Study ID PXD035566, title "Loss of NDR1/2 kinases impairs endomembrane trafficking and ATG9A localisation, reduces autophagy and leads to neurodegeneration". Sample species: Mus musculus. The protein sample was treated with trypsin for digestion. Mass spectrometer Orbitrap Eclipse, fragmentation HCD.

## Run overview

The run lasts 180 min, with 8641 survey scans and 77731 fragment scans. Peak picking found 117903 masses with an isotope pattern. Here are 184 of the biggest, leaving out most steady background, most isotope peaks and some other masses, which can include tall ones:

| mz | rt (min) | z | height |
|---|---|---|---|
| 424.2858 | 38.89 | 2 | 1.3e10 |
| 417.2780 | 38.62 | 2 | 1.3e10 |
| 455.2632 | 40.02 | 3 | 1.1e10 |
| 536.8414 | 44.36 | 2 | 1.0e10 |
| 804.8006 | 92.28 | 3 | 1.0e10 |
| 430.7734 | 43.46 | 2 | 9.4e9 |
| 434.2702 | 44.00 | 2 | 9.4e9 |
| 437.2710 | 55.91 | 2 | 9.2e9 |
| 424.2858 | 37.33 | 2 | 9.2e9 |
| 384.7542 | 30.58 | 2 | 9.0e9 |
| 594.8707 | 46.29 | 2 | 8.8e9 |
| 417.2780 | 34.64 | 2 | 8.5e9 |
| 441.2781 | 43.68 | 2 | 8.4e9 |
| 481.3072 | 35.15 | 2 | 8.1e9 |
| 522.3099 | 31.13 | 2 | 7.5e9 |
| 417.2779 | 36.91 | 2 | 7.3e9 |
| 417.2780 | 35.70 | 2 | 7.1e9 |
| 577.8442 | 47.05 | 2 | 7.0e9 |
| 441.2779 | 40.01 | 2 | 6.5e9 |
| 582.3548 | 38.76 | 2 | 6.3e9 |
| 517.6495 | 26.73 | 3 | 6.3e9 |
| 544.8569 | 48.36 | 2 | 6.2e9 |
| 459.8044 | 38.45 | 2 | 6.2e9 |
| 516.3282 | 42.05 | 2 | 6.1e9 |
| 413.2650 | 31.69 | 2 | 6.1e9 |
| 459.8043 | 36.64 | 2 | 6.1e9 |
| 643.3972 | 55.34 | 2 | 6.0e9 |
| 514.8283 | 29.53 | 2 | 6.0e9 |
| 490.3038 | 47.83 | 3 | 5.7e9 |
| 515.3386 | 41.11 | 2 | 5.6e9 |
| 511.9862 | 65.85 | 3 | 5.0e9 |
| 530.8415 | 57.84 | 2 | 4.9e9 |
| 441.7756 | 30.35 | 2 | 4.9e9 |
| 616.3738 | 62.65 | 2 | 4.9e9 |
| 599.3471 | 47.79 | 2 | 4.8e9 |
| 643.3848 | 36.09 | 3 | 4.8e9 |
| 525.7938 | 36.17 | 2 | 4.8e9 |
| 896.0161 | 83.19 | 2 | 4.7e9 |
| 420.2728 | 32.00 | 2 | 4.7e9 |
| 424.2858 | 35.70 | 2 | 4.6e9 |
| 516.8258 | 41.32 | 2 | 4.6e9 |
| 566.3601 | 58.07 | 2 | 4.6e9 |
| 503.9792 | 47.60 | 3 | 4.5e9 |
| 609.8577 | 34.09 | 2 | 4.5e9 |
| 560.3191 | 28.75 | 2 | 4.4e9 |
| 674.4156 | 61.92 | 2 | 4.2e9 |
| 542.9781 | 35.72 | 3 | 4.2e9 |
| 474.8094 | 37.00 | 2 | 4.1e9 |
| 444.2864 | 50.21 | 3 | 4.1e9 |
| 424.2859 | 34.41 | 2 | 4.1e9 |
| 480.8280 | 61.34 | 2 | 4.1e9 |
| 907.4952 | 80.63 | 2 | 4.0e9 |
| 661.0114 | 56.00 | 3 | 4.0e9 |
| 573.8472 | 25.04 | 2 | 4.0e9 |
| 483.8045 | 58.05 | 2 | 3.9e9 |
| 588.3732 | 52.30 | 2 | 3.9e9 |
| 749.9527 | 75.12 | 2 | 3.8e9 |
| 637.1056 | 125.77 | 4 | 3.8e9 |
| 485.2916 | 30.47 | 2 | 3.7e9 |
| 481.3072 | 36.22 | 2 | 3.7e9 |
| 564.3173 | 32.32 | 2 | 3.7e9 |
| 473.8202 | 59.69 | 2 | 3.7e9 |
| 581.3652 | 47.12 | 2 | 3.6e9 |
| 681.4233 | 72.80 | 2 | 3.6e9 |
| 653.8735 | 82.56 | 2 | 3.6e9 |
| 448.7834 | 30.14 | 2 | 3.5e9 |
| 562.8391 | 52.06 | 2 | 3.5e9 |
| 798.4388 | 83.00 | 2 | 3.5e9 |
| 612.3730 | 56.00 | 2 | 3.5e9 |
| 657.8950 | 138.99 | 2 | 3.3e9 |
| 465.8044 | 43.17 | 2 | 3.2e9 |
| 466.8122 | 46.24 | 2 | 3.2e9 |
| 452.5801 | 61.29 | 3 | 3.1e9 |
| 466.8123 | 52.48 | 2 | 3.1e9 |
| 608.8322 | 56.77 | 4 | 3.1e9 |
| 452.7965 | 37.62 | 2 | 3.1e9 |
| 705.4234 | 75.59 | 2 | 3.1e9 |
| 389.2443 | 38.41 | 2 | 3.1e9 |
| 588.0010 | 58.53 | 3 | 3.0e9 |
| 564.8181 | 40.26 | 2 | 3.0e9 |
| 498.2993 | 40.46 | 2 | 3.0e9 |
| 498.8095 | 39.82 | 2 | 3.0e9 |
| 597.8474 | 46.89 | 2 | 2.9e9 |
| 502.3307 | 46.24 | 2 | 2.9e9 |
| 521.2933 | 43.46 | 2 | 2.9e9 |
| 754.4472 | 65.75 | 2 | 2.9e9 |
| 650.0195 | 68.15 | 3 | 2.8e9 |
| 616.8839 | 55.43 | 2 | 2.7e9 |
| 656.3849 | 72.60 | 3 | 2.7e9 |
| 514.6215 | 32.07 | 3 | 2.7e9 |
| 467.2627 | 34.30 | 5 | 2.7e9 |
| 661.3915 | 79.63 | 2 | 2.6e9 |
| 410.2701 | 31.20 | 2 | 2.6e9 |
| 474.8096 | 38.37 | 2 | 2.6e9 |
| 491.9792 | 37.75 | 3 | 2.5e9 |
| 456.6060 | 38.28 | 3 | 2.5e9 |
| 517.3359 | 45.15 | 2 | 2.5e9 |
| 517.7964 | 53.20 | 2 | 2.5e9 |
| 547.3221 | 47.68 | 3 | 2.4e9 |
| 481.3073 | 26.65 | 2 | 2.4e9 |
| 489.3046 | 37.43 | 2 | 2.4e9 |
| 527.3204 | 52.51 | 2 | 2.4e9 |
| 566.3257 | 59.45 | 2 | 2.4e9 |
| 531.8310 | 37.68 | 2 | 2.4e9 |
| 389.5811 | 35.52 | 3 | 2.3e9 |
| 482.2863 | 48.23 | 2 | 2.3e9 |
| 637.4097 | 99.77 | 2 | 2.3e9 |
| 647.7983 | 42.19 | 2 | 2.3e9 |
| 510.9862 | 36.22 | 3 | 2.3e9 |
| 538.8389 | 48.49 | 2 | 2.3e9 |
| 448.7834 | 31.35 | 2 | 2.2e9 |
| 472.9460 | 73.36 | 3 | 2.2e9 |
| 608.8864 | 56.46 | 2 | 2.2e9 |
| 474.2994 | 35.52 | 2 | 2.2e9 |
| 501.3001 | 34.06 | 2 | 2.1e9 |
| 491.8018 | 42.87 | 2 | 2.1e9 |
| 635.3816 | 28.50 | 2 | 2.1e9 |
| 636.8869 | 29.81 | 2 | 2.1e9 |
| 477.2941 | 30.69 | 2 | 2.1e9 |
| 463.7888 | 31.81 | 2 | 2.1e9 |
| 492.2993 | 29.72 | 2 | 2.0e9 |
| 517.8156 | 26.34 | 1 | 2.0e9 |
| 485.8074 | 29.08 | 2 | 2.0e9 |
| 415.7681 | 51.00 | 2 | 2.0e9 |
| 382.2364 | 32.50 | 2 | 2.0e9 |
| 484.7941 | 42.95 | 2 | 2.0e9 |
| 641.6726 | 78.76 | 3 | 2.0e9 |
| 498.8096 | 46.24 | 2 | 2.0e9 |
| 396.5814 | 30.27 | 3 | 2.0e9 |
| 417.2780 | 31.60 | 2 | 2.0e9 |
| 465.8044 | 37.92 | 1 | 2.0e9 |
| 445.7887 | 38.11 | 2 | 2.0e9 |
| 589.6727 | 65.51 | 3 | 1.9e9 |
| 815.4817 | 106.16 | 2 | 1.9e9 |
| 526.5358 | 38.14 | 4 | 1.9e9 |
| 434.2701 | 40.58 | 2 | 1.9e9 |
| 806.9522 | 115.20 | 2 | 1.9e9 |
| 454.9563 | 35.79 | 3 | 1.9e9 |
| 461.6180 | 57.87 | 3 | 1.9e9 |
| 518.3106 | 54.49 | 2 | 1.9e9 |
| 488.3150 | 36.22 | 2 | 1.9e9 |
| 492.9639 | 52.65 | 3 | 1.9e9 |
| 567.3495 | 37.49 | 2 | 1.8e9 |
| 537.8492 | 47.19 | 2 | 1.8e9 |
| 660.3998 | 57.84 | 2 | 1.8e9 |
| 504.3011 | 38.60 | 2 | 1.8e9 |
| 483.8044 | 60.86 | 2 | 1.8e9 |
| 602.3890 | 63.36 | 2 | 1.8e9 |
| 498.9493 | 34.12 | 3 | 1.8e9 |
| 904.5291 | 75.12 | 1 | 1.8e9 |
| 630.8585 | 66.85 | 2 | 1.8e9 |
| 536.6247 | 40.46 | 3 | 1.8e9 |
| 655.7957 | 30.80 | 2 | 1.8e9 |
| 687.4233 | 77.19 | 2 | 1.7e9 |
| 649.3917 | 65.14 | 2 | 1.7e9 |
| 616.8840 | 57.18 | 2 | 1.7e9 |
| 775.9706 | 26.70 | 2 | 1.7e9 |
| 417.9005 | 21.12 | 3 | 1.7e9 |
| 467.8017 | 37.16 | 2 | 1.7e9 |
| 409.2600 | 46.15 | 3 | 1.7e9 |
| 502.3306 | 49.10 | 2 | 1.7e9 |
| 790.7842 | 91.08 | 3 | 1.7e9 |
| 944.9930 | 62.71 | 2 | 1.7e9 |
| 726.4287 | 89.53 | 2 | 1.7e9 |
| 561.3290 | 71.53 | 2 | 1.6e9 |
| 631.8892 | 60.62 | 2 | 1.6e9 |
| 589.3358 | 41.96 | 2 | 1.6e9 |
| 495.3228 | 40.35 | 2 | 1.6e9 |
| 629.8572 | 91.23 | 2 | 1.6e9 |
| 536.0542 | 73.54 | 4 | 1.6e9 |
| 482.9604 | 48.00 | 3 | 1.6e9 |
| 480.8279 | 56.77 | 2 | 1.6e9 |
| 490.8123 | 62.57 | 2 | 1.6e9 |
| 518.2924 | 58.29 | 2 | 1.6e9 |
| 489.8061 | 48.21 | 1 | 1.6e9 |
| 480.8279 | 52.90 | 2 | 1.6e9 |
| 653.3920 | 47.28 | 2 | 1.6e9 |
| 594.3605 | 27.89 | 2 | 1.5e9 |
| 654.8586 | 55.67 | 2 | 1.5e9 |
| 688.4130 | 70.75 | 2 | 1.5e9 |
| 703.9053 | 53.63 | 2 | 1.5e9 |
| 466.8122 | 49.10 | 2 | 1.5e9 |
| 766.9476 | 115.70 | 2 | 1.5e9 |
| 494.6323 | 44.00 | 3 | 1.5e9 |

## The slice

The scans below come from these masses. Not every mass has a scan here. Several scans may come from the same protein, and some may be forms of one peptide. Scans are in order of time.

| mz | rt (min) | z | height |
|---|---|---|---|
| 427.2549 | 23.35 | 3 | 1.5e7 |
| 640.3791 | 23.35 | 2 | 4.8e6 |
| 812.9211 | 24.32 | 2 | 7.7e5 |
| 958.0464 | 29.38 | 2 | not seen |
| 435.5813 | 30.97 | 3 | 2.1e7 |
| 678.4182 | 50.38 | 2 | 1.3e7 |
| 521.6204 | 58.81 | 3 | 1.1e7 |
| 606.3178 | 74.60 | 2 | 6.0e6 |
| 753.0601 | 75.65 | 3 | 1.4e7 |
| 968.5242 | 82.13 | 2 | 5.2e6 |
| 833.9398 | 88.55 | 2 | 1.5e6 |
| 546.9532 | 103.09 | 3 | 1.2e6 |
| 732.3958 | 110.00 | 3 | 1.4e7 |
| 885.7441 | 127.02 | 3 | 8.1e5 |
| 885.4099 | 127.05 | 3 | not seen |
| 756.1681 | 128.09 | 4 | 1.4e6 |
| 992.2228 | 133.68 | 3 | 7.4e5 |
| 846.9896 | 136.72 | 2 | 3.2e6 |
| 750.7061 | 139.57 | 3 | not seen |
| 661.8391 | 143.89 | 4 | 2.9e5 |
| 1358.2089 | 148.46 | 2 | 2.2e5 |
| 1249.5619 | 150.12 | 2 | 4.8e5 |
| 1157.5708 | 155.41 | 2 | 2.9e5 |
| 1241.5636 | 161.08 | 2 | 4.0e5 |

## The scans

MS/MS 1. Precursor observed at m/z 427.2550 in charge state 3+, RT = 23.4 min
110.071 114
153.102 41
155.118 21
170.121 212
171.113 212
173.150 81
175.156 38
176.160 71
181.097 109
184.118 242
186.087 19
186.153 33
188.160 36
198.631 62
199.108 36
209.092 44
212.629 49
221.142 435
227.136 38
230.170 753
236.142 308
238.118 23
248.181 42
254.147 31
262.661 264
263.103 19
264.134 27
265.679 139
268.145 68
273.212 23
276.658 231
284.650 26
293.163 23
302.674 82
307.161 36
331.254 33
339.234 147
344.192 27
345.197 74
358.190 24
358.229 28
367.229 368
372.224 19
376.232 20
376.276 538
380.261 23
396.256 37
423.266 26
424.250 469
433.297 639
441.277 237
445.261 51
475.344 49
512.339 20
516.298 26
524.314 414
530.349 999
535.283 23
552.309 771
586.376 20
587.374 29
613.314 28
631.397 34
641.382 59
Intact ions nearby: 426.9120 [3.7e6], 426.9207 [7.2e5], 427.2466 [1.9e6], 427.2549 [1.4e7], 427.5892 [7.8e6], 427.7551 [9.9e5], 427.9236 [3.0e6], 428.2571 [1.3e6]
Match: (tmt)-HGQPTPGK(tmt), 0.99
Protein: WASH complex subunit 2 (Washc2, Q6PGL7)
Identified fragments:
- Imm-H, 110.07
- int PT-CO, 171.11
- int PT-H2O, 181.10
- b1^2+, 184.12
- int GQ, 186.09
- int PT, 199.11
- b2^2+, 212.63
- tag ion, 230.17
- y3^2+, 265.68
- b3-NH3^2+, 268.15
- b3^2+, 276.66
- a1, 339.23
- b1, 367.23
- y1, 376.28
- a2, 396.26
- b2, 424.25
- y2, 433.30
- y3-H2O, 512.34
- a3, 524.31
- y3, 530.35
- b3-NH3, 535.28
- b3, 552.31
- y4, 631.40

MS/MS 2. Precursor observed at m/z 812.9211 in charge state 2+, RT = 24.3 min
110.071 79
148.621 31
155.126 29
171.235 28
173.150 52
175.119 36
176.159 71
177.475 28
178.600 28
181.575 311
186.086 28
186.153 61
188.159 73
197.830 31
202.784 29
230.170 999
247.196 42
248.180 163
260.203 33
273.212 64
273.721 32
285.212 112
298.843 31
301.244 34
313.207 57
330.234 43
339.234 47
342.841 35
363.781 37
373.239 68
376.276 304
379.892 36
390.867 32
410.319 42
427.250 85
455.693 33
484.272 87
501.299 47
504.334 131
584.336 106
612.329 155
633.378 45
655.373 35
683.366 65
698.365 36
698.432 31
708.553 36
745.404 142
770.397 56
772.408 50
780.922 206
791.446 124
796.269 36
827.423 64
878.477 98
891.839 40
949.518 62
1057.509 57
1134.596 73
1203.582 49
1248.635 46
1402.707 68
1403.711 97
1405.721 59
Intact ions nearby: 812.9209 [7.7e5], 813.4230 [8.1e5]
Match: (tmt)-M(ox)NGQASGTEQK(tmt), 0.99
Protein: Protein AF1q (Mllt11, P97783)
Identified fragments:
- tag ion, 230.17
- y1, 376.28
- b2-CH4SO, 427.25
- b3-CH4SO, 484.27
- y2, 504.33
- b4-CH4SO, 612.33
- y3, 633.38
- b5-CH4SO, 683.37
- b6-CH4SO, 770.40
- precursor-CH4SO^2+, 780.92
- y5, 791.45
- b7-CH4SO, 827.42
- y6, 878.48
- y7, 949.52
- b9-CH4SO, 1057.51
- y9, 1134.60
- y10, 1248.64

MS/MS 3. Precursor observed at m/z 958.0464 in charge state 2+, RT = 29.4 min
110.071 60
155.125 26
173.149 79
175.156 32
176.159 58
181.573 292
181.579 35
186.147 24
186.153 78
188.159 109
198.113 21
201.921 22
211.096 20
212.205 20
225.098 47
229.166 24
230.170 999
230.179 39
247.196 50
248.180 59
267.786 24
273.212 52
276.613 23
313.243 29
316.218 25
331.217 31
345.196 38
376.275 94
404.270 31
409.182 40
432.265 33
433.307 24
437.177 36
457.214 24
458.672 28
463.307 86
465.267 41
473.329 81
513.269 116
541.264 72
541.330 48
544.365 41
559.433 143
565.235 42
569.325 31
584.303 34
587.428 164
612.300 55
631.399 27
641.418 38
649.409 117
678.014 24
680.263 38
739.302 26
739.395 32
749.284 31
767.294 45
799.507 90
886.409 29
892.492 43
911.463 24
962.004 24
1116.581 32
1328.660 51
Match: (tmt)-K(tmt)PDSHQDSVSK(tmt), 0.99
Protein: WASH complex subunit 2 (Washc2, Q6PGL7)
Identified fragments:
- Imm-H, 110.07
- tag ion, 230.17
- y1, 376.28
- int PDSH, 437.18
- y2, 463.31
- y3-H2O, 544.37
- a1, 559.43
- int PDSHQ, 565.24
- b1, 587.43
- y4-H2O, 631.40
- y4, 649.41
- int PDSHQD, 680.26
- b3, 799.51
- y6, 892.49
- y8, 1116.58
- y10, 1328.66

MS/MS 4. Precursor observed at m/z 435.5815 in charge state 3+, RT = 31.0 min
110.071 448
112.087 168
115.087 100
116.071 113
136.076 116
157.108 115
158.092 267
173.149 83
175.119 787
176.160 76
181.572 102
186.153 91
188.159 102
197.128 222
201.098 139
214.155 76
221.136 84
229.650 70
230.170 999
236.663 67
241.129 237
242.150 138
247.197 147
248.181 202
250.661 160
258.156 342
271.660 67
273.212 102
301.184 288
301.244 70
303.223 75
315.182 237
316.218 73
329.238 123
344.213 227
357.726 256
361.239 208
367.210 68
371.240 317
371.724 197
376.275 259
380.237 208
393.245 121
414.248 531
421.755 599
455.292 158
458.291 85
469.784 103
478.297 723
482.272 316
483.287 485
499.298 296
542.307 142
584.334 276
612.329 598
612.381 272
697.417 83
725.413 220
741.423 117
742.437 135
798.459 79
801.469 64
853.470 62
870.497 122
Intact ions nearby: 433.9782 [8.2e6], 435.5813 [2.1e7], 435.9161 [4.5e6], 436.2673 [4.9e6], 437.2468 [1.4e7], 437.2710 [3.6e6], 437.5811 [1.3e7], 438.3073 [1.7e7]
Match: (tmt)-NRELQIM(ox)R, 0.99
Protein: Glycogen synthase kinase-3 beta (Gsk3b, Q9WV60) (or a close relative)
Identified fragments:
- Imm-R-NH3, 112.09
- y1-H2O, 157.11
- y1-NH3, 158.09
- y1, 175.12
- tag ion, 230.17
- b2-NH3^2+, 242.15
- b2^2+, 250.66
- y2-CH4SO, 258.16
- b3^2+, 315.18
- a1, 316.22
- b1, 344.21
- y3-CH4SO, 371.24
- b4^2+, 371.72
- precursor-CH4SO^3+, 414.25
- b2-NH3, 483.29
- y4-CH4SO, 499.30
- b3-NH3, 612.33
- y5-CH4SO, 612.38
- b4-NH3, 725.41
- y6-CH4SO, 741.42
- b4, 742.44
- b5-NH3, 853.47
- b5, 870.50

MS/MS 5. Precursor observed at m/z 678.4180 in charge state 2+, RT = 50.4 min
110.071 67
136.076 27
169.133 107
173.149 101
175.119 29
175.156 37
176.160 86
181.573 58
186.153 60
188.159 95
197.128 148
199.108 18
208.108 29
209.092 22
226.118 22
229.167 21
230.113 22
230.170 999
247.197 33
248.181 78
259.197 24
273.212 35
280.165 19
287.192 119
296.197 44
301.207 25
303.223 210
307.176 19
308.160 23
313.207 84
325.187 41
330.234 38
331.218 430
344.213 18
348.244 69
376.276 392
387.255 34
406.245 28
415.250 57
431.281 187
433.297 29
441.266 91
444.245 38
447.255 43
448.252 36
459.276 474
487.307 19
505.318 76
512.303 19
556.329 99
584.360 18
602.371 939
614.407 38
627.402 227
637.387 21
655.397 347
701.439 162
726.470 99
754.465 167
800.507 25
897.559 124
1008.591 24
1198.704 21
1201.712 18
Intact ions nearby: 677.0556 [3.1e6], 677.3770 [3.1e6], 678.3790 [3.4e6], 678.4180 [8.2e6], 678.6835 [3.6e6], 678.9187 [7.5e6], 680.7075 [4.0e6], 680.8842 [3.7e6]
Match: (tmt)-TQPVVPEK(tmt), 0.99
Protein: WASH complex subunit 2 (Washc2, Q6PGL7)
Identified fragments:
- int PV-CO, 169.13
- int PV, 197.13
- int QP, 226.12
- tag ion, 230.17
- int PVV, 296.20
- a1, 303.22
- int QPV, 325.19
- b1, 331.22
- y1, 376.28
- a2, 431.28
- b2-H2O, 441.27
- b2, 459.28
- y2-H2O, 487.31
- y2, 505.32
- b3, 556.33
- y3-H2O, 584.36
- y3, 602.37
- a4, 627.40
- b4-H2O, 637.39
- b4, 655.40
- y4, 701.44
- a5, 726.47
- b5, 754.47
- y5, 800.51
- y6, 897.56
- y7-NH3, 1008.59

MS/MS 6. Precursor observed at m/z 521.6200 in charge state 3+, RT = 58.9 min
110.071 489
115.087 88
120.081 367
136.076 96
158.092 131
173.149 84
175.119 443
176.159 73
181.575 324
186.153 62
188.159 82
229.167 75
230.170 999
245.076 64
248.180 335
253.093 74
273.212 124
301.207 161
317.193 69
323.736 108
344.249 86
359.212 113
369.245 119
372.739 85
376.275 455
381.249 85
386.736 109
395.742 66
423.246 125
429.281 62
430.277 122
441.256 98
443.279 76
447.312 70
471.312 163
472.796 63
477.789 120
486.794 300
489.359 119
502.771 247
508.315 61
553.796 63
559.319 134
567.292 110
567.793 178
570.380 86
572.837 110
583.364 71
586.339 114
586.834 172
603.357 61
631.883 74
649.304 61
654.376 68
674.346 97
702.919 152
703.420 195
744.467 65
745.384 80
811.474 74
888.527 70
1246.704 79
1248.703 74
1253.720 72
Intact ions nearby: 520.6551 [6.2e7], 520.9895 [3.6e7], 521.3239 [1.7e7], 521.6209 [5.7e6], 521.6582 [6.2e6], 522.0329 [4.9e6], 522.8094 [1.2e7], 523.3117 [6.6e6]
Match: (tmt)-RPTSFADELAAR, 0.99
Protein: WASH complex subunit 2 (Washc2, Q6PGL7)
Identified fragments:
- Imm-F, 120.08
- y1-NH3, 158.09
- y1, 175.12
- tag ion, 230.17
- y3, 317.19
- y4, 430.28
- b7^2+, 502.77
- y5, 559.32
- b8^2+, 567.29
- b4-NH3, 654.38
- y6, 674.35
- y7, 745.38

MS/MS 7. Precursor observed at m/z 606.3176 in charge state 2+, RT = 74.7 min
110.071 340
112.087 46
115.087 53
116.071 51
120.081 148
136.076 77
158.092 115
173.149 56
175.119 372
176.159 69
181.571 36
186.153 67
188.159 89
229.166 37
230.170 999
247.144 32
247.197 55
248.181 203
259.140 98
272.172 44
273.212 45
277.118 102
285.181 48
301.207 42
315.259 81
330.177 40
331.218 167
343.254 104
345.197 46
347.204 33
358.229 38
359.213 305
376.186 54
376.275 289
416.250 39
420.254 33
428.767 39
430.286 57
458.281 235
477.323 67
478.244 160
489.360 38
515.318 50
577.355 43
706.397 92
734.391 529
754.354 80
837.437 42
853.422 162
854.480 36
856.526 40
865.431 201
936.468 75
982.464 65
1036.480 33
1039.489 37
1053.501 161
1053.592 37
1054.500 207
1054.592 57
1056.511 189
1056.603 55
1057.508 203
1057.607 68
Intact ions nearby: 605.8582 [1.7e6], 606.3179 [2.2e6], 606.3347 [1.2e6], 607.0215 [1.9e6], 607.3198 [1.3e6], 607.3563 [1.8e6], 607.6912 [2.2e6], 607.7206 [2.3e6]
Match: (tmt)-EVFEMATR, 0.99
Protein: Transforming protein RhoA (Rhoa, Q9QUI0) (or a close relative)
Identified fragments:
- Imm-R-NH3, 112.09
- Imm-F, 120.08
- y1-NH3, 158.09
- y1, 175.12
- tag ion, 230.17
- y2-NH3, 259.14
- y3-NH3, 330.18
- a1, 331.22
- y3, 347.20
- b1, 359.21
- int VFE, 376.19
- a2, 430.29
- b2, 458.28
- y4, 478.24
- a3, 577.36
- a4, 706.40
- b4, 734.39
- y6, 754.35
- a5, 837.44
- y7, 853.42
- b5, 865.43
- b6, 936.47

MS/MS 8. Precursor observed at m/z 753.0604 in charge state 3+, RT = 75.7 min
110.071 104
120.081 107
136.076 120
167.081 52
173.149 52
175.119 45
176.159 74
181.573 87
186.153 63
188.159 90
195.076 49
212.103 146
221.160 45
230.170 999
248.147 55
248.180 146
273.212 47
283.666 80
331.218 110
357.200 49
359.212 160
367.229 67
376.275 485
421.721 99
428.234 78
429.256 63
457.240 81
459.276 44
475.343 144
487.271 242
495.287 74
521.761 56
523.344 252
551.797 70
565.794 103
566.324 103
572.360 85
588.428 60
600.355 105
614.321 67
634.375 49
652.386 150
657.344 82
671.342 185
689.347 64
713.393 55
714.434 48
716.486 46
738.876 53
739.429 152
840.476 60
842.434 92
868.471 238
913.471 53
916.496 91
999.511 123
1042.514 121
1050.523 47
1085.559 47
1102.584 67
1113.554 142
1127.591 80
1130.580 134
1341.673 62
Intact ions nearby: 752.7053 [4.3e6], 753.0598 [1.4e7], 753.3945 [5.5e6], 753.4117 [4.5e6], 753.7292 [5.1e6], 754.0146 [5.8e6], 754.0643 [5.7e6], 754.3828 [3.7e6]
Match: (tmt)-EQIREMNPNYTEFK(tmt), 0.99
Protein: Glycogen synthase kinase-3 beta (Gsk3b, Q9WV60) (or a close relative)
Identified fragments:
- Imm-F, 120.08
- Imm-Y, 136.08
- int NP, 212.10
- tag ion, 230.17
- a1, 331.22
- b1, 359.21
- y1, 376.28
- a2, 459.28
- b2, 487.27
- y2, 523.34
- b7^2+, 565.79
- a3, 572.36
- b3, 600.36
- b8^2+, 614.32
- y3-H2O, 634.38
- y3, 652.39
- b9^2+, 671.34
- b4-NH3, 739.43
- b5-NH3, 868.47
- y5, 916.50
- b6-NH3, 999.51
- a7, 1102.58
- b7-NH3, 1113.55
- y7, 1127.59
- b7, 1130.58
- b9, 1341.67

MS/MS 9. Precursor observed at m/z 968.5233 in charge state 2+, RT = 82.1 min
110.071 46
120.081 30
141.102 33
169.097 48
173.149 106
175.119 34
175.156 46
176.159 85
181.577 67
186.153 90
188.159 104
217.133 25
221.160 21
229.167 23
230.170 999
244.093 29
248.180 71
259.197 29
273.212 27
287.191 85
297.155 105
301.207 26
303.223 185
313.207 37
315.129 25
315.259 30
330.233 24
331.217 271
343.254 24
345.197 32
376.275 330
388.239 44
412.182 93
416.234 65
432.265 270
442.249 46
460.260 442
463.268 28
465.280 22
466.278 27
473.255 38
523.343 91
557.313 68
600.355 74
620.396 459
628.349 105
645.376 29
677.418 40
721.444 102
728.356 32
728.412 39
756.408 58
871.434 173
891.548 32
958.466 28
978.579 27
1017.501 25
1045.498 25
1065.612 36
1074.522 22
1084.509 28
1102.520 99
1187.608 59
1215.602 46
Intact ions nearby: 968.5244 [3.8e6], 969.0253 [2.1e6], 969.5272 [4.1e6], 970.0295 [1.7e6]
Match: (tmt)-TEPAQDSSGLTPFK(tmt), 0.99
Protein: WASH complex subunit 2 (Washc2, Q6PGL7)
Identified fragments:
- Imm-F, 120.08
- int PA-CO, 141.10
- int PA, 169.10
- tag ion, 230.17
- int QD, 244.09
- int PAQ, 297.16
- a1, 303.22
- int AQD, 315.13
- b1, 331.22
- y1, 376.28
- int PAQD, 412.18
- a2, 432.27
- b2-H2O, 442.25
- b2, 460.26
- y2, 523.34
- b3, 557.31
- a4, 600.36
- y3, 620.40
- b4, 628.35
- y4, 721.44
- a5, 728.41
- b5, 756.41
- b6, 871.43
- y6, 891.55
- b7, 958.47
- y7, 978.58
- a8, 1017.50
- b8, 1045.50
- y8, 1065.61
- a9, 1074.52
- b9-H2O, 1084.51
- b9, 1102.52
- a10, 1187.61
- b10, 1215.60

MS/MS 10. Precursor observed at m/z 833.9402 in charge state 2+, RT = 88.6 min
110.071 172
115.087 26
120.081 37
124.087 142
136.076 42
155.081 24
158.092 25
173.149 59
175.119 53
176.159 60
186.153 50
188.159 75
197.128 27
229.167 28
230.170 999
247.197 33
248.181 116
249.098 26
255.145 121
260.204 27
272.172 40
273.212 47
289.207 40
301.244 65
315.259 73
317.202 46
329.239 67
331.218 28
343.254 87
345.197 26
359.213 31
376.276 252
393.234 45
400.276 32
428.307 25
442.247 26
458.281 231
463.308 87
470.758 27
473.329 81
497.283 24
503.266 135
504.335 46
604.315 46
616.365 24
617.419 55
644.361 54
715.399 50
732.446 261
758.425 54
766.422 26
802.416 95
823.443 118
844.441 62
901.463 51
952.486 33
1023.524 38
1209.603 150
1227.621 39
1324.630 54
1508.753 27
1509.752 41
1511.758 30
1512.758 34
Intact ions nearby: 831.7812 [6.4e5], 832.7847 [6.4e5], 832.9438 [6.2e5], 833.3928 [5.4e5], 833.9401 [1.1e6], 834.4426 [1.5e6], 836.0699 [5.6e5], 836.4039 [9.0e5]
Match: (tmt)-LDWAEGPTAGPAPR, 0.99
Protein: FHF complex subunit HOOK-interacting protein 1B (Fhip1b, Q3U2I3)
Identified fragments:
- y1-NH3, 158.09
- y1, 175.12
- tag ion, 230.17
- y2-NH3, 255.15
- y2, 272.17
- a1, 315.26
- b1, 343.25
- b2, 458.28
- y5, 497.28
- a3, 616.37
- b3, 644.36
- b4, 715.40
- y8, 766.42
- y9, 823.44
- b5, 844.44
- b6, 901.46
- y10, 952.49
- y11, 1023.52
- y12, 1209.60
- b10, 1227.62
- y13, 1324.63

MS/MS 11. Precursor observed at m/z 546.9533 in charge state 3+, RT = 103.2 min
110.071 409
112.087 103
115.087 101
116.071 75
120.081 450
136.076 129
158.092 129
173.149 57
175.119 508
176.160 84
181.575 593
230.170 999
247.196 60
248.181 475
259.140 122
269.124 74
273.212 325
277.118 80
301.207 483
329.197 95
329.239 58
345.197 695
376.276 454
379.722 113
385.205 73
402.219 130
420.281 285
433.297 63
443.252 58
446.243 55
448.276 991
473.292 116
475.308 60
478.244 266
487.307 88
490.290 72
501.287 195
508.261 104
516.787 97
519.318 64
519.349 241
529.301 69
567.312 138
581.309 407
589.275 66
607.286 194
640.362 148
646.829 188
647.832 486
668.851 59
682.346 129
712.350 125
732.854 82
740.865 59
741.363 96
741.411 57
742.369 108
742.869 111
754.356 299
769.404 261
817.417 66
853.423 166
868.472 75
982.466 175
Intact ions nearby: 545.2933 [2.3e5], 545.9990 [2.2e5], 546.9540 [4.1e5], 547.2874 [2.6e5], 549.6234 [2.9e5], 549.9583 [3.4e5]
Against scan 7, the neutral mass is about 427.22 Da heavier. Shared peaks include scan 7's y1, y4, y6 and y7.
Match: (tmt)-DGVREVFEMATR, 0.99
Protein: Transforming protein RhoA (Rhoa, Q9QUI0)
Identified fragments:
- Imm-R-NH3, 112.09
- Imm-F, 120.08
- y1-NH3, 158.09
- y1, 175.12
- tag ion, 230.17
- y2-NH3, 259.14
- int FE, 277.12
- b4^2+, 329.20
- b1, 345.20
- b5-NH3^2+, 385.21
- b2, 402.22
- b6^2+, 443.25
- a3, 473.29
- y4, 478.24
- b3, 501.29
- b7^2+, 516.79
- b8^2+, 581.31
- y5-H2O, 589.28
- y5, 607.29
- b4-NH3, 640.36
- b9^2+, 646.83
- y11^2+, 647.83
- b10^2+, 682.35
- y6, 754.36
- b5-NH3, 769.40
- y7, 853.42
- b6-NH3, 868.47
- y8, 982.47

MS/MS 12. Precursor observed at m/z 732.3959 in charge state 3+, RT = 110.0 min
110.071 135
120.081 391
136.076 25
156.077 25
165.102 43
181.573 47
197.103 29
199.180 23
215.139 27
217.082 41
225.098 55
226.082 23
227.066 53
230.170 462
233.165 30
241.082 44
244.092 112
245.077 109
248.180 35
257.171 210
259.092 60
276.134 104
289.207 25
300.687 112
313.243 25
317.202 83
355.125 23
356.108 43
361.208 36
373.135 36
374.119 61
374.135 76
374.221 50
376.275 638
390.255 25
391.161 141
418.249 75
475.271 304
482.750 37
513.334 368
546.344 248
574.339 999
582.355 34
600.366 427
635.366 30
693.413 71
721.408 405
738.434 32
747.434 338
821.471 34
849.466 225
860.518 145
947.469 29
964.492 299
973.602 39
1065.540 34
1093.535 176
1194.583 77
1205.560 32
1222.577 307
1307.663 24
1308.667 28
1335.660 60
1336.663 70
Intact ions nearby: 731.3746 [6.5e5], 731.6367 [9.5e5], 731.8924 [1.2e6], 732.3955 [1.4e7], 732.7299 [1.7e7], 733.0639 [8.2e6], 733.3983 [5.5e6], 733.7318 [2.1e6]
Match: (tmt)-STGVFQDEELLFSHK(tmt), 0.99
Protein: WASH complex subunit 2 (Washc2, Q6PGL7)
Identified fragments:
- Imm-H, 110.07
- Imm-F, 120.08
- int SH-CO, 197.10
- int DE-CO, 217.08
- int SH, 225.10
- int DE-H2O, 227.07
- tag ion, 230.17
- int EE-H2O, 241.08
- int QD, 244.09
- int DE, 245.08
- y2^2+, 257.17
- int EE, 259.09
- int FQ, 276.13
- a1, 289.21
- y3^2+, 300.69
- b1, 317.20
- int QDE-H2O, 355.13
- int DEE-H2O, 356.11
- int QDE, 373.14
- int DEE, 374.12
- y4^2+, 374.22
- y1, 376.28
- a2, 390.26
- int FQD, 391.16
- b2, 418.25
- b3, 475.27
- y2, 513.33
- a4, 546.34
- b4, 574.34
- y3-H2O, 582.36
- y3, 600.37
- a5, 693.41
- b5, 721.41
- y4, 747.43
- a6, 821.47
- b6, 849.47
- y5, 860.52
- b7-NH3, 947.47
- b7, 964.49
- y6, 973.60
- a8, 1065.54
- b8, 1093.54
- a9, 1194.58
- b9-NH3, 1205.56
- b9, 1222.58
- a10, 1307.66
- a10 iso1, 1308.67
- b10, 1335.66
- b10 iso1, 1336.66

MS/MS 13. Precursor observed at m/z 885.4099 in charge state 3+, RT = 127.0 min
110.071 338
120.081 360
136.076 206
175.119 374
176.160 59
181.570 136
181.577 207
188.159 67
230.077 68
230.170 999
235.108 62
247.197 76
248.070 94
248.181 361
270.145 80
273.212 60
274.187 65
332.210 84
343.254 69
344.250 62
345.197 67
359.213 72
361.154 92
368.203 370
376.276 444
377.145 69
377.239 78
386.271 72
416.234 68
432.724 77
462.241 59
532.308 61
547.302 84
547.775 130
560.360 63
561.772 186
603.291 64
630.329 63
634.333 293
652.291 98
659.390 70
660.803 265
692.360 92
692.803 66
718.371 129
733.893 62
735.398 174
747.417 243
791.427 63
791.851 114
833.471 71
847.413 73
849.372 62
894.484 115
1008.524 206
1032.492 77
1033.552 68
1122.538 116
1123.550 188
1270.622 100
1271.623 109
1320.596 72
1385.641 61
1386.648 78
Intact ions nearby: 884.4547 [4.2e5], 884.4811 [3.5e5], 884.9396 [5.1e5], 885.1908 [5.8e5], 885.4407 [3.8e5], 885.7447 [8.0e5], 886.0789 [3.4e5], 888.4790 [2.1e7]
Match: (tmt)-RYADESGNM(ox)DFDNFISC(cam)LVR, 0.99
Protein: Calpain small subunit 1 (Capns1, O88456)
Identified fragments:
- Imm-F, 120.08
- Imm-Y, 136.08
- y1, 175.12
- int DN, 230.08
- tag ion, 230.17
- int YA, 235.11
- int SC(cam), 248.07
- y2, 274.19
- int ISC(cam), 361.15
- b4^2+, 368.20
- int FDN, 377.15
- b1, 386.27
- b5^2+, 432.72
- b2-NH3, 532.31
- y4, 547.30
- b8^2+, 561.77
- y5, 634.33
- b10^2+, 692.80
- b4-NH3, 718.37
- b4, 735.40
- y6, 747.42
- b5-NH3, 847.41
- y7, 894.48
- y8, 1008.52
- b8, 1122.54
- y9, 1123.55
- y10, 1270.62
- y10 iso1, 1271.62
- b10-CH4SO, 1320.60
- y11, 1385.64
- y11 iso1, 1386.65

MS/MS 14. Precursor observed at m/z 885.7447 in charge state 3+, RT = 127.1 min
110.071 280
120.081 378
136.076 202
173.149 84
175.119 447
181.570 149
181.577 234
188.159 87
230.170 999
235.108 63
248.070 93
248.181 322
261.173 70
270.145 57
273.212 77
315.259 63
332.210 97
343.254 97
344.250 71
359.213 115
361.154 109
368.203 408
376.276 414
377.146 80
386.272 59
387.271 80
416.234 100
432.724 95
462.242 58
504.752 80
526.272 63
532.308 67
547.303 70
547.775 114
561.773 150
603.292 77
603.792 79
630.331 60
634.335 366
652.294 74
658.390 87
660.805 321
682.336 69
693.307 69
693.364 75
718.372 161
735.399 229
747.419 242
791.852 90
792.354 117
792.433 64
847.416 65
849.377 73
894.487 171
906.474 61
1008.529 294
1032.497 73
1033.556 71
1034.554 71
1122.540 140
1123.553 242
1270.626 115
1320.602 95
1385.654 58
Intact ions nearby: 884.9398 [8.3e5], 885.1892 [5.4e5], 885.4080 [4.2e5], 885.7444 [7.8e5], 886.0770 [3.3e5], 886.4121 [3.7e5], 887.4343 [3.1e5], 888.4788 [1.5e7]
Match: (tmt)-RYADESGNM(ox)DFDNFISC(cam)LVR as its M+1 isotope, 0.99
Protein: Calpain small subunit 1 (Capns1, O88456)
Identified fragments:
- Imm-F, 120.08
- Imm-Y, 136.08
- y1, 175.12
- tag ion, 230.17
- int YA, 235.11
- int SC(cam), 248.07
- int ISC(cam), 361.15
- b4^2+, 368.20
- int FDN, 377.15
- b1, 386.27
- y3, 387.27
- b5^2+, 432.72
- b7^2+, 504.75
- b2-NH3, 532.31
- y4, 547.30
- b8^2+, 561.77
- y5, 634.34
- b4-NH3, 718.37
- b4, 735.40
- y6, 747.42
- b5-NH3, 847.42
- y7, 894.49
- y8, 1008.53
- b8, 1122.54
- y9, 1123.55
- y10, 1270.63
- b10-CH4SO, 1320.60
- y11, 1385.65

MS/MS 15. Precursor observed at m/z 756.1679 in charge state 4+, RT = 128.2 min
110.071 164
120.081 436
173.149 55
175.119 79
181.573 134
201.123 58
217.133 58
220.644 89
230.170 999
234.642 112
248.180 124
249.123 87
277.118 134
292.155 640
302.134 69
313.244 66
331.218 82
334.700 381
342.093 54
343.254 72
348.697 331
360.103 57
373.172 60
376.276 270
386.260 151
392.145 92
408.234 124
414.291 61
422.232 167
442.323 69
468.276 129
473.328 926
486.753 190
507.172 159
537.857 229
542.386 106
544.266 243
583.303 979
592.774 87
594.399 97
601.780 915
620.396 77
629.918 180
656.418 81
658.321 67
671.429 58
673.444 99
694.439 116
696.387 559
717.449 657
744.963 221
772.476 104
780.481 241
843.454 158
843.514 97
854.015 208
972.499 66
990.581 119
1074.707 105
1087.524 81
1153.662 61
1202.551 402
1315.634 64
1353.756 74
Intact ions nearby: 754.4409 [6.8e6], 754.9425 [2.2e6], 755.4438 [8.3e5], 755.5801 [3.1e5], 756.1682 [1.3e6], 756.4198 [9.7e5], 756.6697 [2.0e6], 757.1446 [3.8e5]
Match: (tmt)-THDIFEDDIFATEAIK(tmt)PFPK(tmt), 0.99
Protein: WASH complex subunit 2 (Washc2, Q6PGL7)
Identified fragments:
- Imm-H, 110.07
- Imm-F, 120.08
- tag ion, 230.17
- b2^2+, 234.64
- int FE-CO, 249.12
- int FE, 277.12
- b3^2+, 292.16
- int ATE, 302.13
- b1, 331.22
- int EDD-H2O, 342.09
- b4^2+, 348.70
- int EDD, 360.10
- int ATEA, 373.17
- y1, 376.28
- int FED, 392.15
- b5^2+, 422.23
- b2, 468.28
- y2, 473.33
- b6^2+, 486.75
- int FEDD, 507.17
- y5^2+, 537.86
- int AIK(tmt), 542.39
- b7^2+, 544.27
- b3, 583.30
- b8-H2O^2+, 592.77
- y6^2+, 594.40
- b8^2+, 601.78
- y3, 620.40
- y7^2+, 629.92
- b9^2+, 658.32
- int EAIK(tmt), 671.43
- y8^2+, 694.44
- b4, 696.39
- y4, 717.45
- y9^2+, 744.96
- y10^2+, 780.48
- b5, 843.45
- y11^2+, 854.02
- b6, 972.50
- y5, 1074.71
- b7, 1087.52
- b8, 1202.55
- b9, 1315.63

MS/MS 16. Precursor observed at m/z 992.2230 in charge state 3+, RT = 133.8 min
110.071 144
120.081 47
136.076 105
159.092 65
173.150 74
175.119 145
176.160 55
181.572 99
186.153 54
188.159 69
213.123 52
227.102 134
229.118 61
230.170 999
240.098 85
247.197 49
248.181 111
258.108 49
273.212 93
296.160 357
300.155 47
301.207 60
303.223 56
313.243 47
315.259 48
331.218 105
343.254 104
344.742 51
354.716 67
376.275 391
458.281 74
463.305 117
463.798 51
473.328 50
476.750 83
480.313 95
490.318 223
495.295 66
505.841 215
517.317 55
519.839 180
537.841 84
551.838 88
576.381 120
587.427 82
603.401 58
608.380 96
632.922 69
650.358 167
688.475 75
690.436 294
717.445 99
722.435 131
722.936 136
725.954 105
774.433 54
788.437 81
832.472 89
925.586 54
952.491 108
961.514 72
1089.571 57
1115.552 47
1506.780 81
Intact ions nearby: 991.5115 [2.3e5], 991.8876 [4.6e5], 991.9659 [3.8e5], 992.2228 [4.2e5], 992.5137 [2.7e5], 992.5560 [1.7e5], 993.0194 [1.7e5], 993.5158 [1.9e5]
Match: unassigned
A peptide near this m/z would explain some peaks: (tmt)-K(tmt)TPM(ox)GIILDALEQQEDNINK(tmt) (3+), giving y1 376.28, y2 490.32, y3 603.40, b2 688.48, y4 717.45, y5 832.47, y6 961.51, y7 1089.57

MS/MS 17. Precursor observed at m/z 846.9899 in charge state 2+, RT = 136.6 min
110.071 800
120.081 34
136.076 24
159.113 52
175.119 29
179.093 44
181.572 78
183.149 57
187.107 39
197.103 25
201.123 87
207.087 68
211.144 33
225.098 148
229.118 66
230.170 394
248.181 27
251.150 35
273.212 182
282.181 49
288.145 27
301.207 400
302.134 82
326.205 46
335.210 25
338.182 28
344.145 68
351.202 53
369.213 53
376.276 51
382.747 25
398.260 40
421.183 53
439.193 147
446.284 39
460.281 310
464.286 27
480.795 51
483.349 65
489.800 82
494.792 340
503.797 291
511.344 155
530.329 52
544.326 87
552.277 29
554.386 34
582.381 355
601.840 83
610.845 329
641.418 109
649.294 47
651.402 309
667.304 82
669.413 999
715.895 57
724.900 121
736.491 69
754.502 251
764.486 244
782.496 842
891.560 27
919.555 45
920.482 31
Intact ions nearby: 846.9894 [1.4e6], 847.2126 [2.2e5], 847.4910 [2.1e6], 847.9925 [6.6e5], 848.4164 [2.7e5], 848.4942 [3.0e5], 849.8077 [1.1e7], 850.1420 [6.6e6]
Match: (tmt)-APIASIHSVDLDLL, 0.99
Protein: Protein AF1q (Mllt11, P97783)
Identified fragments:
- Imm-H, 110.07
- int SV-CO, 159.11
- int PI-CO, 183.15
- int SV, 187.11
- int HS-CO, 197.10
- int SI, 201.12
- int HS-H2O, 207.09
- int PI, 211.14
- int HS, 225.10
- int DL, 229.12
- tag ion, 230.17
- int IH, 251.15
- a1, 273.21
- int PIA, 282.18
- b1, 301.21
- int SVD, 302.13
- int SIH, 338.18
- int DLD, 344.15
- int PIAS, 369.21
- b2, 398.26
- int HSVD, 439.19
- b7^2+, 460.28
- a3, 483.35
- b8-H2O^2+, 494.79
- b8^2+, 503.80
- b3, 511.34
- b9-H2O^2+, 544.33
- a4, 554.39
- b4, 582.38
- b10-H2O^2+, 601.84
- b10^2+, 610.85
- a5, 641.42
- b5-H2O, 651.40
- b5, 669.41
- b12-H2O^2+, 715.90
- b12^2+, 724.90
- a6, 754.50
- b6-H2O, 764.49
- b6, 782.50
- a7, 891.56
- b7, 919.56

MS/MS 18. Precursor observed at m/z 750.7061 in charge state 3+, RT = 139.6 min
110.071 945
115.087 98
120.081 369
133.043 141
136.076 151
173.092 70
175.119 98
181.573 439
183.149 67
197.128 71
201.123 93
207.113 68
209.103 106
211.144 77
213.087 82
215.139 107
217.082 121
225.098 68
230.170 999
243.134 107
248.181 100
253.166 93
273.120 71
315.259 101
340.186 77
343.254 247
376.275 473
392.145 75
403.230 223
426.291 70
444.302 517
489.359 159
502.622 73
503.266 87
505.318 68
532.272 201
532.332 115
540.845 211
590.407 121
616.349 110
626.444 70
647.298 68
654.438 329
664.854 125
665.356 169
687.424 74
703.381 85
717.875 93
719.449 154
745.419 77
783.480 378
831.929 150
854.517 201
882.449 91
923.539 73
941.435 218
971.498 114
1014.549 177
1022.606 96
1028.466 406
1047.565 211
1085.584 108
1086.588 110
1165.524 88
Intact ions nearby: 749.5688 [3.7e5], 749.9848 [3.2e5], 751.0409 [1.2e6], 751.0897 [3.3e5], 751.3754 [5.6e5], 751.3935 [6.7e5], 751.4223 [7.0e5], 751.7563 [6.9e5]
Match: (tmt)-LTPLEAC(cam)AHSFFDELRD, 0.99
Protein: Glycogen synthase kinase-3 beta (Gsk3b, Q9WV60)
Identified fragments:
- Imm-H, 110.07
- Imm-F, 120.08
- Imm-C(cam), 133.04
- int PL-CO, 183.15
- int AH, 209.10
- int PL, 211.14
- int LE-CO, 215.14
- int HS, 225.10
- tag ion, 230.17
- int LE, 243.13
- y2-NH3, 273.12
- a1, 315.26
- int PLE, 340.19
- b1, 343.25
- int FDE, 392.15
- y3, 403.23
- b2-H2O, 426.29
- b2, 444.30
- y4, 532.27
- a4, 626.44
- y5, 647.30
- b4, 654.44
- b5, 783.48
- b6, 854.52
- y7, 941.44
- b7, 1014.55
- y8, 1028.47
- b8, 1085.58
- b8 iso1, 1086.59
- y9, 1165.52

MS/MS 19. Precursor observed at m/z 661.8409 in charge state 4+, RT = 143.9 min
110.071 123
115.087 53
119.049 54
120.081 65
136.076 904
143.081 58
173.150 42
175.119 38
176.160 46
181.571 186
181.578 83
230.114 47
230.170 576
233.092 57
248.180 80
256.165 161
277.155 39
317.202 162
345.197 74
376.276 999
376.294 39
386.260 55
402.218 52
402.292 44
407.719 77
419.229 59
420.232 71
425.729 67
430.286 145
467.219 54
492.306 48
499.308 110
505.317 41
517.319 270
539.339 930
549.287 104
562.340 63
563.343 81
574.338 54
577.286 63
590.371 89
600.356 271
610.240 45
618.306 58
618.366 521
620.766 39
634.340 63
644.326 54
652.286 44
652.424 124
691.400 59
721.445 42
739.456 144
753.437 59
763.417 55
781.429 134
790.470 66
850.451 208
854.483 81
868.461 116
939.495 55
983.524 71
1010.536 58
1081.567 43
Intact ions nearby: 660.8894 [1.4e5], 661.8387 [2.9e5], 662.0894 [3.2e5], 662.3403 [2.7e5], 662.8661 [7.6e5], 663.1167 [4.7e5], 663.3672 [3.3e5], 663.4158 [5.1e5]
Match: unidentified

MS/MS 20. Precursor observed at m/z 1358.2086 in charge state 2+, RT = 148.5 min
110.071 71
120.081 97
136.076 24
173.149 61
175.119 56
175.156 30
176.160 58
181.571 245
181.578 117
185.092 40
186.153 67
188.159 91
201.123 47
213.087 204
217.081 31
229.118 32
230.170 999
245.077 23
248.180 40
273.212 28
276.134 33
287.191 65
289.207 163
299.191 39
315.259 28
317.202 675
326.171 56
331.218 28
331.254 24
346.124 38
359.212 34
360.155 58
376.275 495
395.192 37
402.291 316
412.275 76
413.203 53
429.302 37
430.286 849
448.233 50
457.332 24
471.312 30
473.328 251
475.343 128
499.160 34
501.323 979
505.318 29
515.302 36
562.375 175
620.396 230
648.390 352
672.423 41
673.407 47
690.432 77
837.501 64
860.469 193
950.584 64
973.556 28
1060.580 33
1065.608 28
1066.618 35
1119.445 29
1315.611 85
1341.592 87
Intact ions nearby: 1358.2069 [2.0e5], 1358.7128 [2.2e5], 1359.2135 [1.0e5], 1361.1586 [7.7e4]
Match: (tmt)-SLAFPDLSEGSSTEDLFQSVK(tmt), 0.99
Protein: WASH complex subunit 2 (Washc2, Q6PGL7)
Identified fragments:
- Imm-F, 120.08
- int PD-CO, 185.09
- int LS, 201.12
- int PD, 213.09
- int SE, 217.08
- int DL, 229.12
- tag ion, 230.17
- int ED, 245.08
- int FQ, 276.13
- a1, 289.21
- b1, 317.20
- int PDL, 326.17
- int TED, 346.12
- int FPD, 360.16
- y1, 376.28
- a2, 402.29
- b2-H2O, 412.28
- int PDLS, 413.20
- b2, 430.29
- y2-H2O, 457.33
- a3, 473.33
- y2, 475.34
- b3, 501.32
- y3, 562.38
- a4, 620.40
- b4, 648.39
- y4-H2O, 672.42
- y4-NH3, 673.41
- y4, 690.43
- y5, 837.50
- b6, 860.47
- y6, 950.58
- b7, 973.56
- b8, 1060.58
- y7, 1065.61
- y7 iso1, 1066.62

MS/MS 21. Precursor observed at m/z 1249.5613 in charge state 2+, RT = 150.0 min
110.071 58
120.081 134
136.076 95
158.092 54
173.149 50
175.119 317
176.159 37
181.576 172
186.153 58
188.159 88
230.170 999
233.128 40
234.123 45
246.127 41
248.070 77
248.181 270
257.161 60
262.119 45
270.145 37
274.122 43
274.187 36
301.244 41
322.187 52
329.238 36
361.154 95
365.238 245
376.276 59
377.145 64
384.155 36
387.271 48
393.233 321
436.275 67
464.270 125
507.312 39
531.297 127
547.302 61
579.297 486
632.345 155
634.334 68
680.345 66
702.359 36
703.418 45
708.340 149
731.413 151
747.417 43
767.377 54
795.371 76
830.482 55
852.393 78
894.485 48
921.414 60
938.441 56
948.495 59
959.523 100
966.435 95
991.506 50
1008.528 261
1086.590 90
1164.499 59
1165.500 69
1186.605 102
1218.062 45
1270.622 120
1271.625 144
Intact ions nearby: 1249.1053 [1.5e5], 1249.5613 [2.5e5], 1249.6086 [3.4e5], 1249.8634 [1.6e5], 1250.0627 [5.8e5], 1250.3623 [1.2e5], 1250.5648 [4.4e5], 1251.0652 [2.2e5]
Compared with scan 13, this peptide measures about 156.10 Da lighter. Shared peaks include that scan's y1, y2, y4, y5, y6, y7, y8 and y10. Shifted by that mass: scan 13's b4 to 579.30 (b3 here), b8 to 966.44 (b7 here).
Match: (tmt)-YADESGNM(ox)DFDNFISC(cam)LVR, 0.99
Protein: Calpain small subunit 1 (Capns1, O88456)
Identified fragments:
- Imm-F, 120.08
- Imm-Y, 136.08
- y1-NH3, 158.09
- y1, 175.12
- tag ion, 230.17
- int NF-CO, 234.12
- int C(cam)L-CO, 246.13
- int SC(cam), 248.07
- y2-NH3, 257.16
- int NF, 262.12
- int C(cam)L, 274.12
- y2, 274.19
- int ISC(cam), 361.15
- a1, 365.24
- int FDN, 377.15
- y3, 387.27
- b1, 393.23
- a2, 436.28
- b2, 464.27
- y4, 547.30
- b3, 579.30
- y5, 634.33
- a4, 680.35
- b4, 708.34
- y6, 747.42
- a5, 767.38
- b5, 795.37
- b6, 852.39
- y7, 894.49
- a7, 938.44
- b7, 966.44
- y8-NH3, 991.51
- y8, 1008.53
- b9-CH4SO, 1164.50
- b9-CH4SO iso1, 1165.50
- y10, 1270.62
- y10 iso1, 1271.63

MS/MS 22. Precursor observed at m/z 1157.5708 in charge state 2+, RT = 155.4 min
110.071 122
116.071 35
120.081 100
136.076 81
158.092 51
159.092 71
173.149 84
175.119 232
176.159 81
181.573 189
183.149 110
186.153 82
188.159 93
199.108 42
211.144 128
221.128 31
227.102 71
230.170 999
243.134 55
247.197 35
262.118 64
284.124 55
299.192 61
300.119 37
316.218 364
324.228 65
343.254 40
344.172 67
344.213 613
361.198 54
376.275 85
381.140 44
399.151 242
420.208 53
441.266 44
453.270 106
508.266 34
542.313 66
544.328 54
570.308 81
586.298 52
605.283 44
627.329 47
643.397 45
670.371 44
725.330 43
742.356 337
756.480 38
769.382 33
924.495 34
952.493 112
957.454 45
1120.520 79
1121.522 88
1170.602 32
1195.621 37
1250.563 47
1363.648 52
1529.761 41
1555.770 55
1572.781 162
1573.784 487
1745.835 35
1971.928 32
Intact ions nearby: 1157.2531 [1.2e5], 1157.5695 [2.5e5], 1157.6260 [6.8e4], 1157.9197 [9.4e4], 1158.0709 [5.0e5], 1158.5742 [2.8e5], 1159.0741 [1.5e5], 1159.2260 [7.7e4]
Match: (tmt)-NPEGDPLLEYSTFNFWR, 0.99
Protein: Protein AF1q (Mllt11, P97783)
Identified fragments:
- Imm-F, 120.08
- Imm-Y, 136.08
- y1-NH3, 158.09
- Imm-W, 159.09
- y1, 175.12
- int PL-CO, 183.15
- int PE-CO, 199.11
- int PL, 211.14
- int PE, 227.10
- tag ion, 230.17
- int LE, 243.13
- int FN, 262.12
- int PEG, 284.12
- a1, 316.22
- int PLL, 324.23
- y2-NH3, 344.17
- b1, 344.21
- y2, 361.20
- int PEGD, 399.15
- b2, 441.27
- int PLLE, 453.27
- y3, 508.27
- a3, 542.31
- b3, 570.31
- y4-NH3, 605.28
- b4, 627.33
- b5-NH3, 725.33
- b5, 742.36
- y5, 769.38
- a7, 924.50
- b7, 952.49
- y7, 957.45
- y8, 1120.52
- y8 iso1, 1121.52
- y12-NH3, 1555.77
- y12, 1572.78

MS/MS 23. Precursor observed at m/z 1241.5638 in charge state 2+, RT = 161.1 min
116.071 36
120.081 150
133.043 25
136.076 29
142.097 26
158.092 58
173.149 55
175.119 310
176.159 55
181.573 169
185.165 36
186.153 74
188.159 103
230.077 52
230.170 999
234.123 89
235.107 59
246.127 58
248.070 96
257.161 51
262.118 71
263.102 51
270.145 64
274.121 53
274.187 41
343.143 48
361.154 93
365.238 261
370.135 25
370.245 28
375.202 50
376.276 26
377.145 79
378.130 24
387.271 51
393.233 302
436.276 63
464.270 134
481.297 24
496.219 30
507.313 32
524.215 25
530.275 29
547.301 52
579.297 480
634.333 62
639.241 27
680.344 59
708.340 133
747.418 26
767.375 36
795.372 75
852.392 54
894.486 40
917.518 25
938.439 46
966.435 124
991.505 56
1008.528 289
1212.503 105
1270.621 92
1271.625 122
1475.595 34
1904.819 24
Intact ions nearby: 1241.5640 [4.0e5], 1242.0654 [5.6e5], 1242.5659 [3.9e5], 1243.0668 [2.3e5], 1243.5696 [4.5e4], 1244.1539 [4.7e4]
Relative to scan 21, this peptide measures about 16.00 Da lighter. The peaks in common include scan 21's y2, y3, y4, y5, y6, y7, y8 and y10.
Match: (tmt)-YADESGNMDFDNFISC(cam)LVR, 0.99
Protein: Calpain small subunit 1 (Capns1, O88456)
Identified fragments:
- Imm-F, 120.08
- Imm-C(cam), 133.04
- Imm-Y, 136.08
- y1-NH3, 158.09
- y1, 175.12
- int DN, 230.08
- tag ion, 230.17
- int NF-CO, 234.12
- int DF-CO, 235.11
- int C(cam)L-CO, 246.13
- int SC(cam), 248.07
- y2-NH3, 257.16
- int NF, 262.12
- int DF, 263.10
- int C(cam)L, 274.12
- y2, 274.19
- int ISC(cam)-H2O, 343.14
- int ISC(cam), 361.15
- a1, 365.24
- y3-NH3, 370.25
- int NFI, 375.20
- int FDN, 377.15
- int DFD, 378.13
- y3, 387.27
- b1, 393.23
- a2, 436.28
- b2, 464.27
- int FDNF, 524.22
- y4-NH3, 530.28
- y4, 547.30
- b3, 579.30
- y5, 634.33
- a4, 680.34
- b4, 708.34
- y6, 747.42
- a5, 767.38
- b5, 795.37
- b6, 852.39
- y7, 894.49
- a7, 938.44
- b7, 966.44
- y8-NH3, 991.51
- y8, 1008.53
- b9, 1212.50
- y10, 1270.62
- y10 iso1, 1271.63

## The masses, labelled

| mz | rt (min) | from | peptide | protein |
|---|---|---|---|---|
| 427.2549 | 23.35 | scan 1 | (tmt)-HGQPTPGK(tmt) | Washc2 |
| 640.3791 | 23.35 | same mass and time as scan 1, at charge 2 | (tmt)-HGQPTPGK(tmt) | Washc2 |
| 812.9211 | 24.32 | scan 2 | (tmt)-M(ox)NGQASGTEQK(tmt) | Mllt11 |
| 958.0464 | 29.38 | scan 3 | (tmt)-K(tmt)PDSHQDSVSK(tmt) | Washc2 |
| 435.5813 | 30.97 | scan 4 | (tmt)-NRELQIM(ox)R | Gsk3b (or a close relative) |
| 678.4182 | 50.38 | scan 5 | (tmt)-TQPVVPEK(tmt) | Washc2 |
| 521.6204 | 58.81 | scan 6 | (tmt)-RPTSFADELAAR | Washc2 |
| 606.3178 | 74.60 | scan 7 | (tmt)-EVFEMATR | Rhoa (or a close relative) |
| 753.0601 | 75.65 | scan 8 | (tmt)-EQIREMNPNYTEFK(tmt) | Gsk3b (or a close relative) |
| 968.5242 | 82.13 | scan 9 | (tmt)-TEPAQDSSGLTPFK(tmt) | Washc2 |
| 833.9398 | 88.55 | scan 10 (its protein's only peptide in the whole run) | (tmt)-LDWAEGPTAGPAPR | Fhip1b (rests on one peptide) |
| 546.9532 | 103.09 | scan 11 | (tmt)-DGVREVFEMATR | Rhoa |
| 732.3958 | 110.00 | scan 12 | (tmt)-STGVFQDEELLFSHK(tmt) | Washc2 |
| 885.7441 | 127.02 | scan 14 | (tmt)-RYADESGNM(ox)DFDNFISC(cam)LVR as its M+1 isotope | Capns1 |
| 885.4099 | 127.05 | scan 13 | (tmt)-RYADESGNM(ox)DFDNFISC(cam)LVR | Capns1 |
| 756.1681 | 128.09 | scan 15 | (tmt)-THDIFEDDIFATEAIK(tmt)PFPK(tmt) | Washc2 |
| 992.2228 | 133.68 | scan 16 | unlabelled | - |
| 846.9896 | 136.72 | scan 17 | (tmt)-APIASIHSVDLDLL | Mllt11 |
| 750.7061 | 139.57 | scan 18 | (tmt)-LTPLEAC(cam)AHSFFDELRD | Gsk3b |
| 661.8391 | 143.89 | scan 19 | unlabelled | - |
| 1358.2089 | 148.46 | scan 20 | (tmt)-SLAFPDLSEGSSTEDLFQSVK(tmt) | Washc2 |
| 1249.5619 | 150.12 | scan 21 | (tmt)-YADESGNM(ox)DFDNFISC(cam)LVR | Capns1 |
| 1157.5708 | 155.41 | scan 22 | (tmt)-NPEGDPLLEYSTFNFWR | Mllt11 |
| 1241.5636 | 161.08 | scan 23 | (tmt)-YADESGNMDFDNFISC(cam)LVR | Capns1 |

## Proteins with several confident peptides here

- Scans 1, 3, 5, 6, 9, 12, 15 and 20: 8 peptides of WASH complex subunit 2 (Washc2, Q6PGL7). These scans cover residues 281-292, 424-431, 832-846, 889-896, 928-941, 1162-1182 and 1213-1243 of its 1334 residues.
- Scans 2, 17 and 22: 3 peptides of Protein AF1q (Mllt11, P97783). These scans cover residues 49-90 of its 90 residues.
- Scans 4, 8 and 18: 3 peptides of Glycogen synthase kinase-3 beta (Gsk3b, Q9WV60). These scans cover residues 95-102, 279-292 and 329-345 of its 420 residues. 2 of the peptides could also come from a close relative.
- Scans 7 and 11: 2 peptides of Transforming protein RhoA (Rhoa, Q9QUI0). These scans cover residues 165-176 of its 193 residues. 1 of the peptides could also come from a close relative.
- Scans 13, 14, 21 and 23: 2 peptides of Calpain small subunit 1 (Capns1, O88456). These scans cover residues 216-235 of its 268 residues.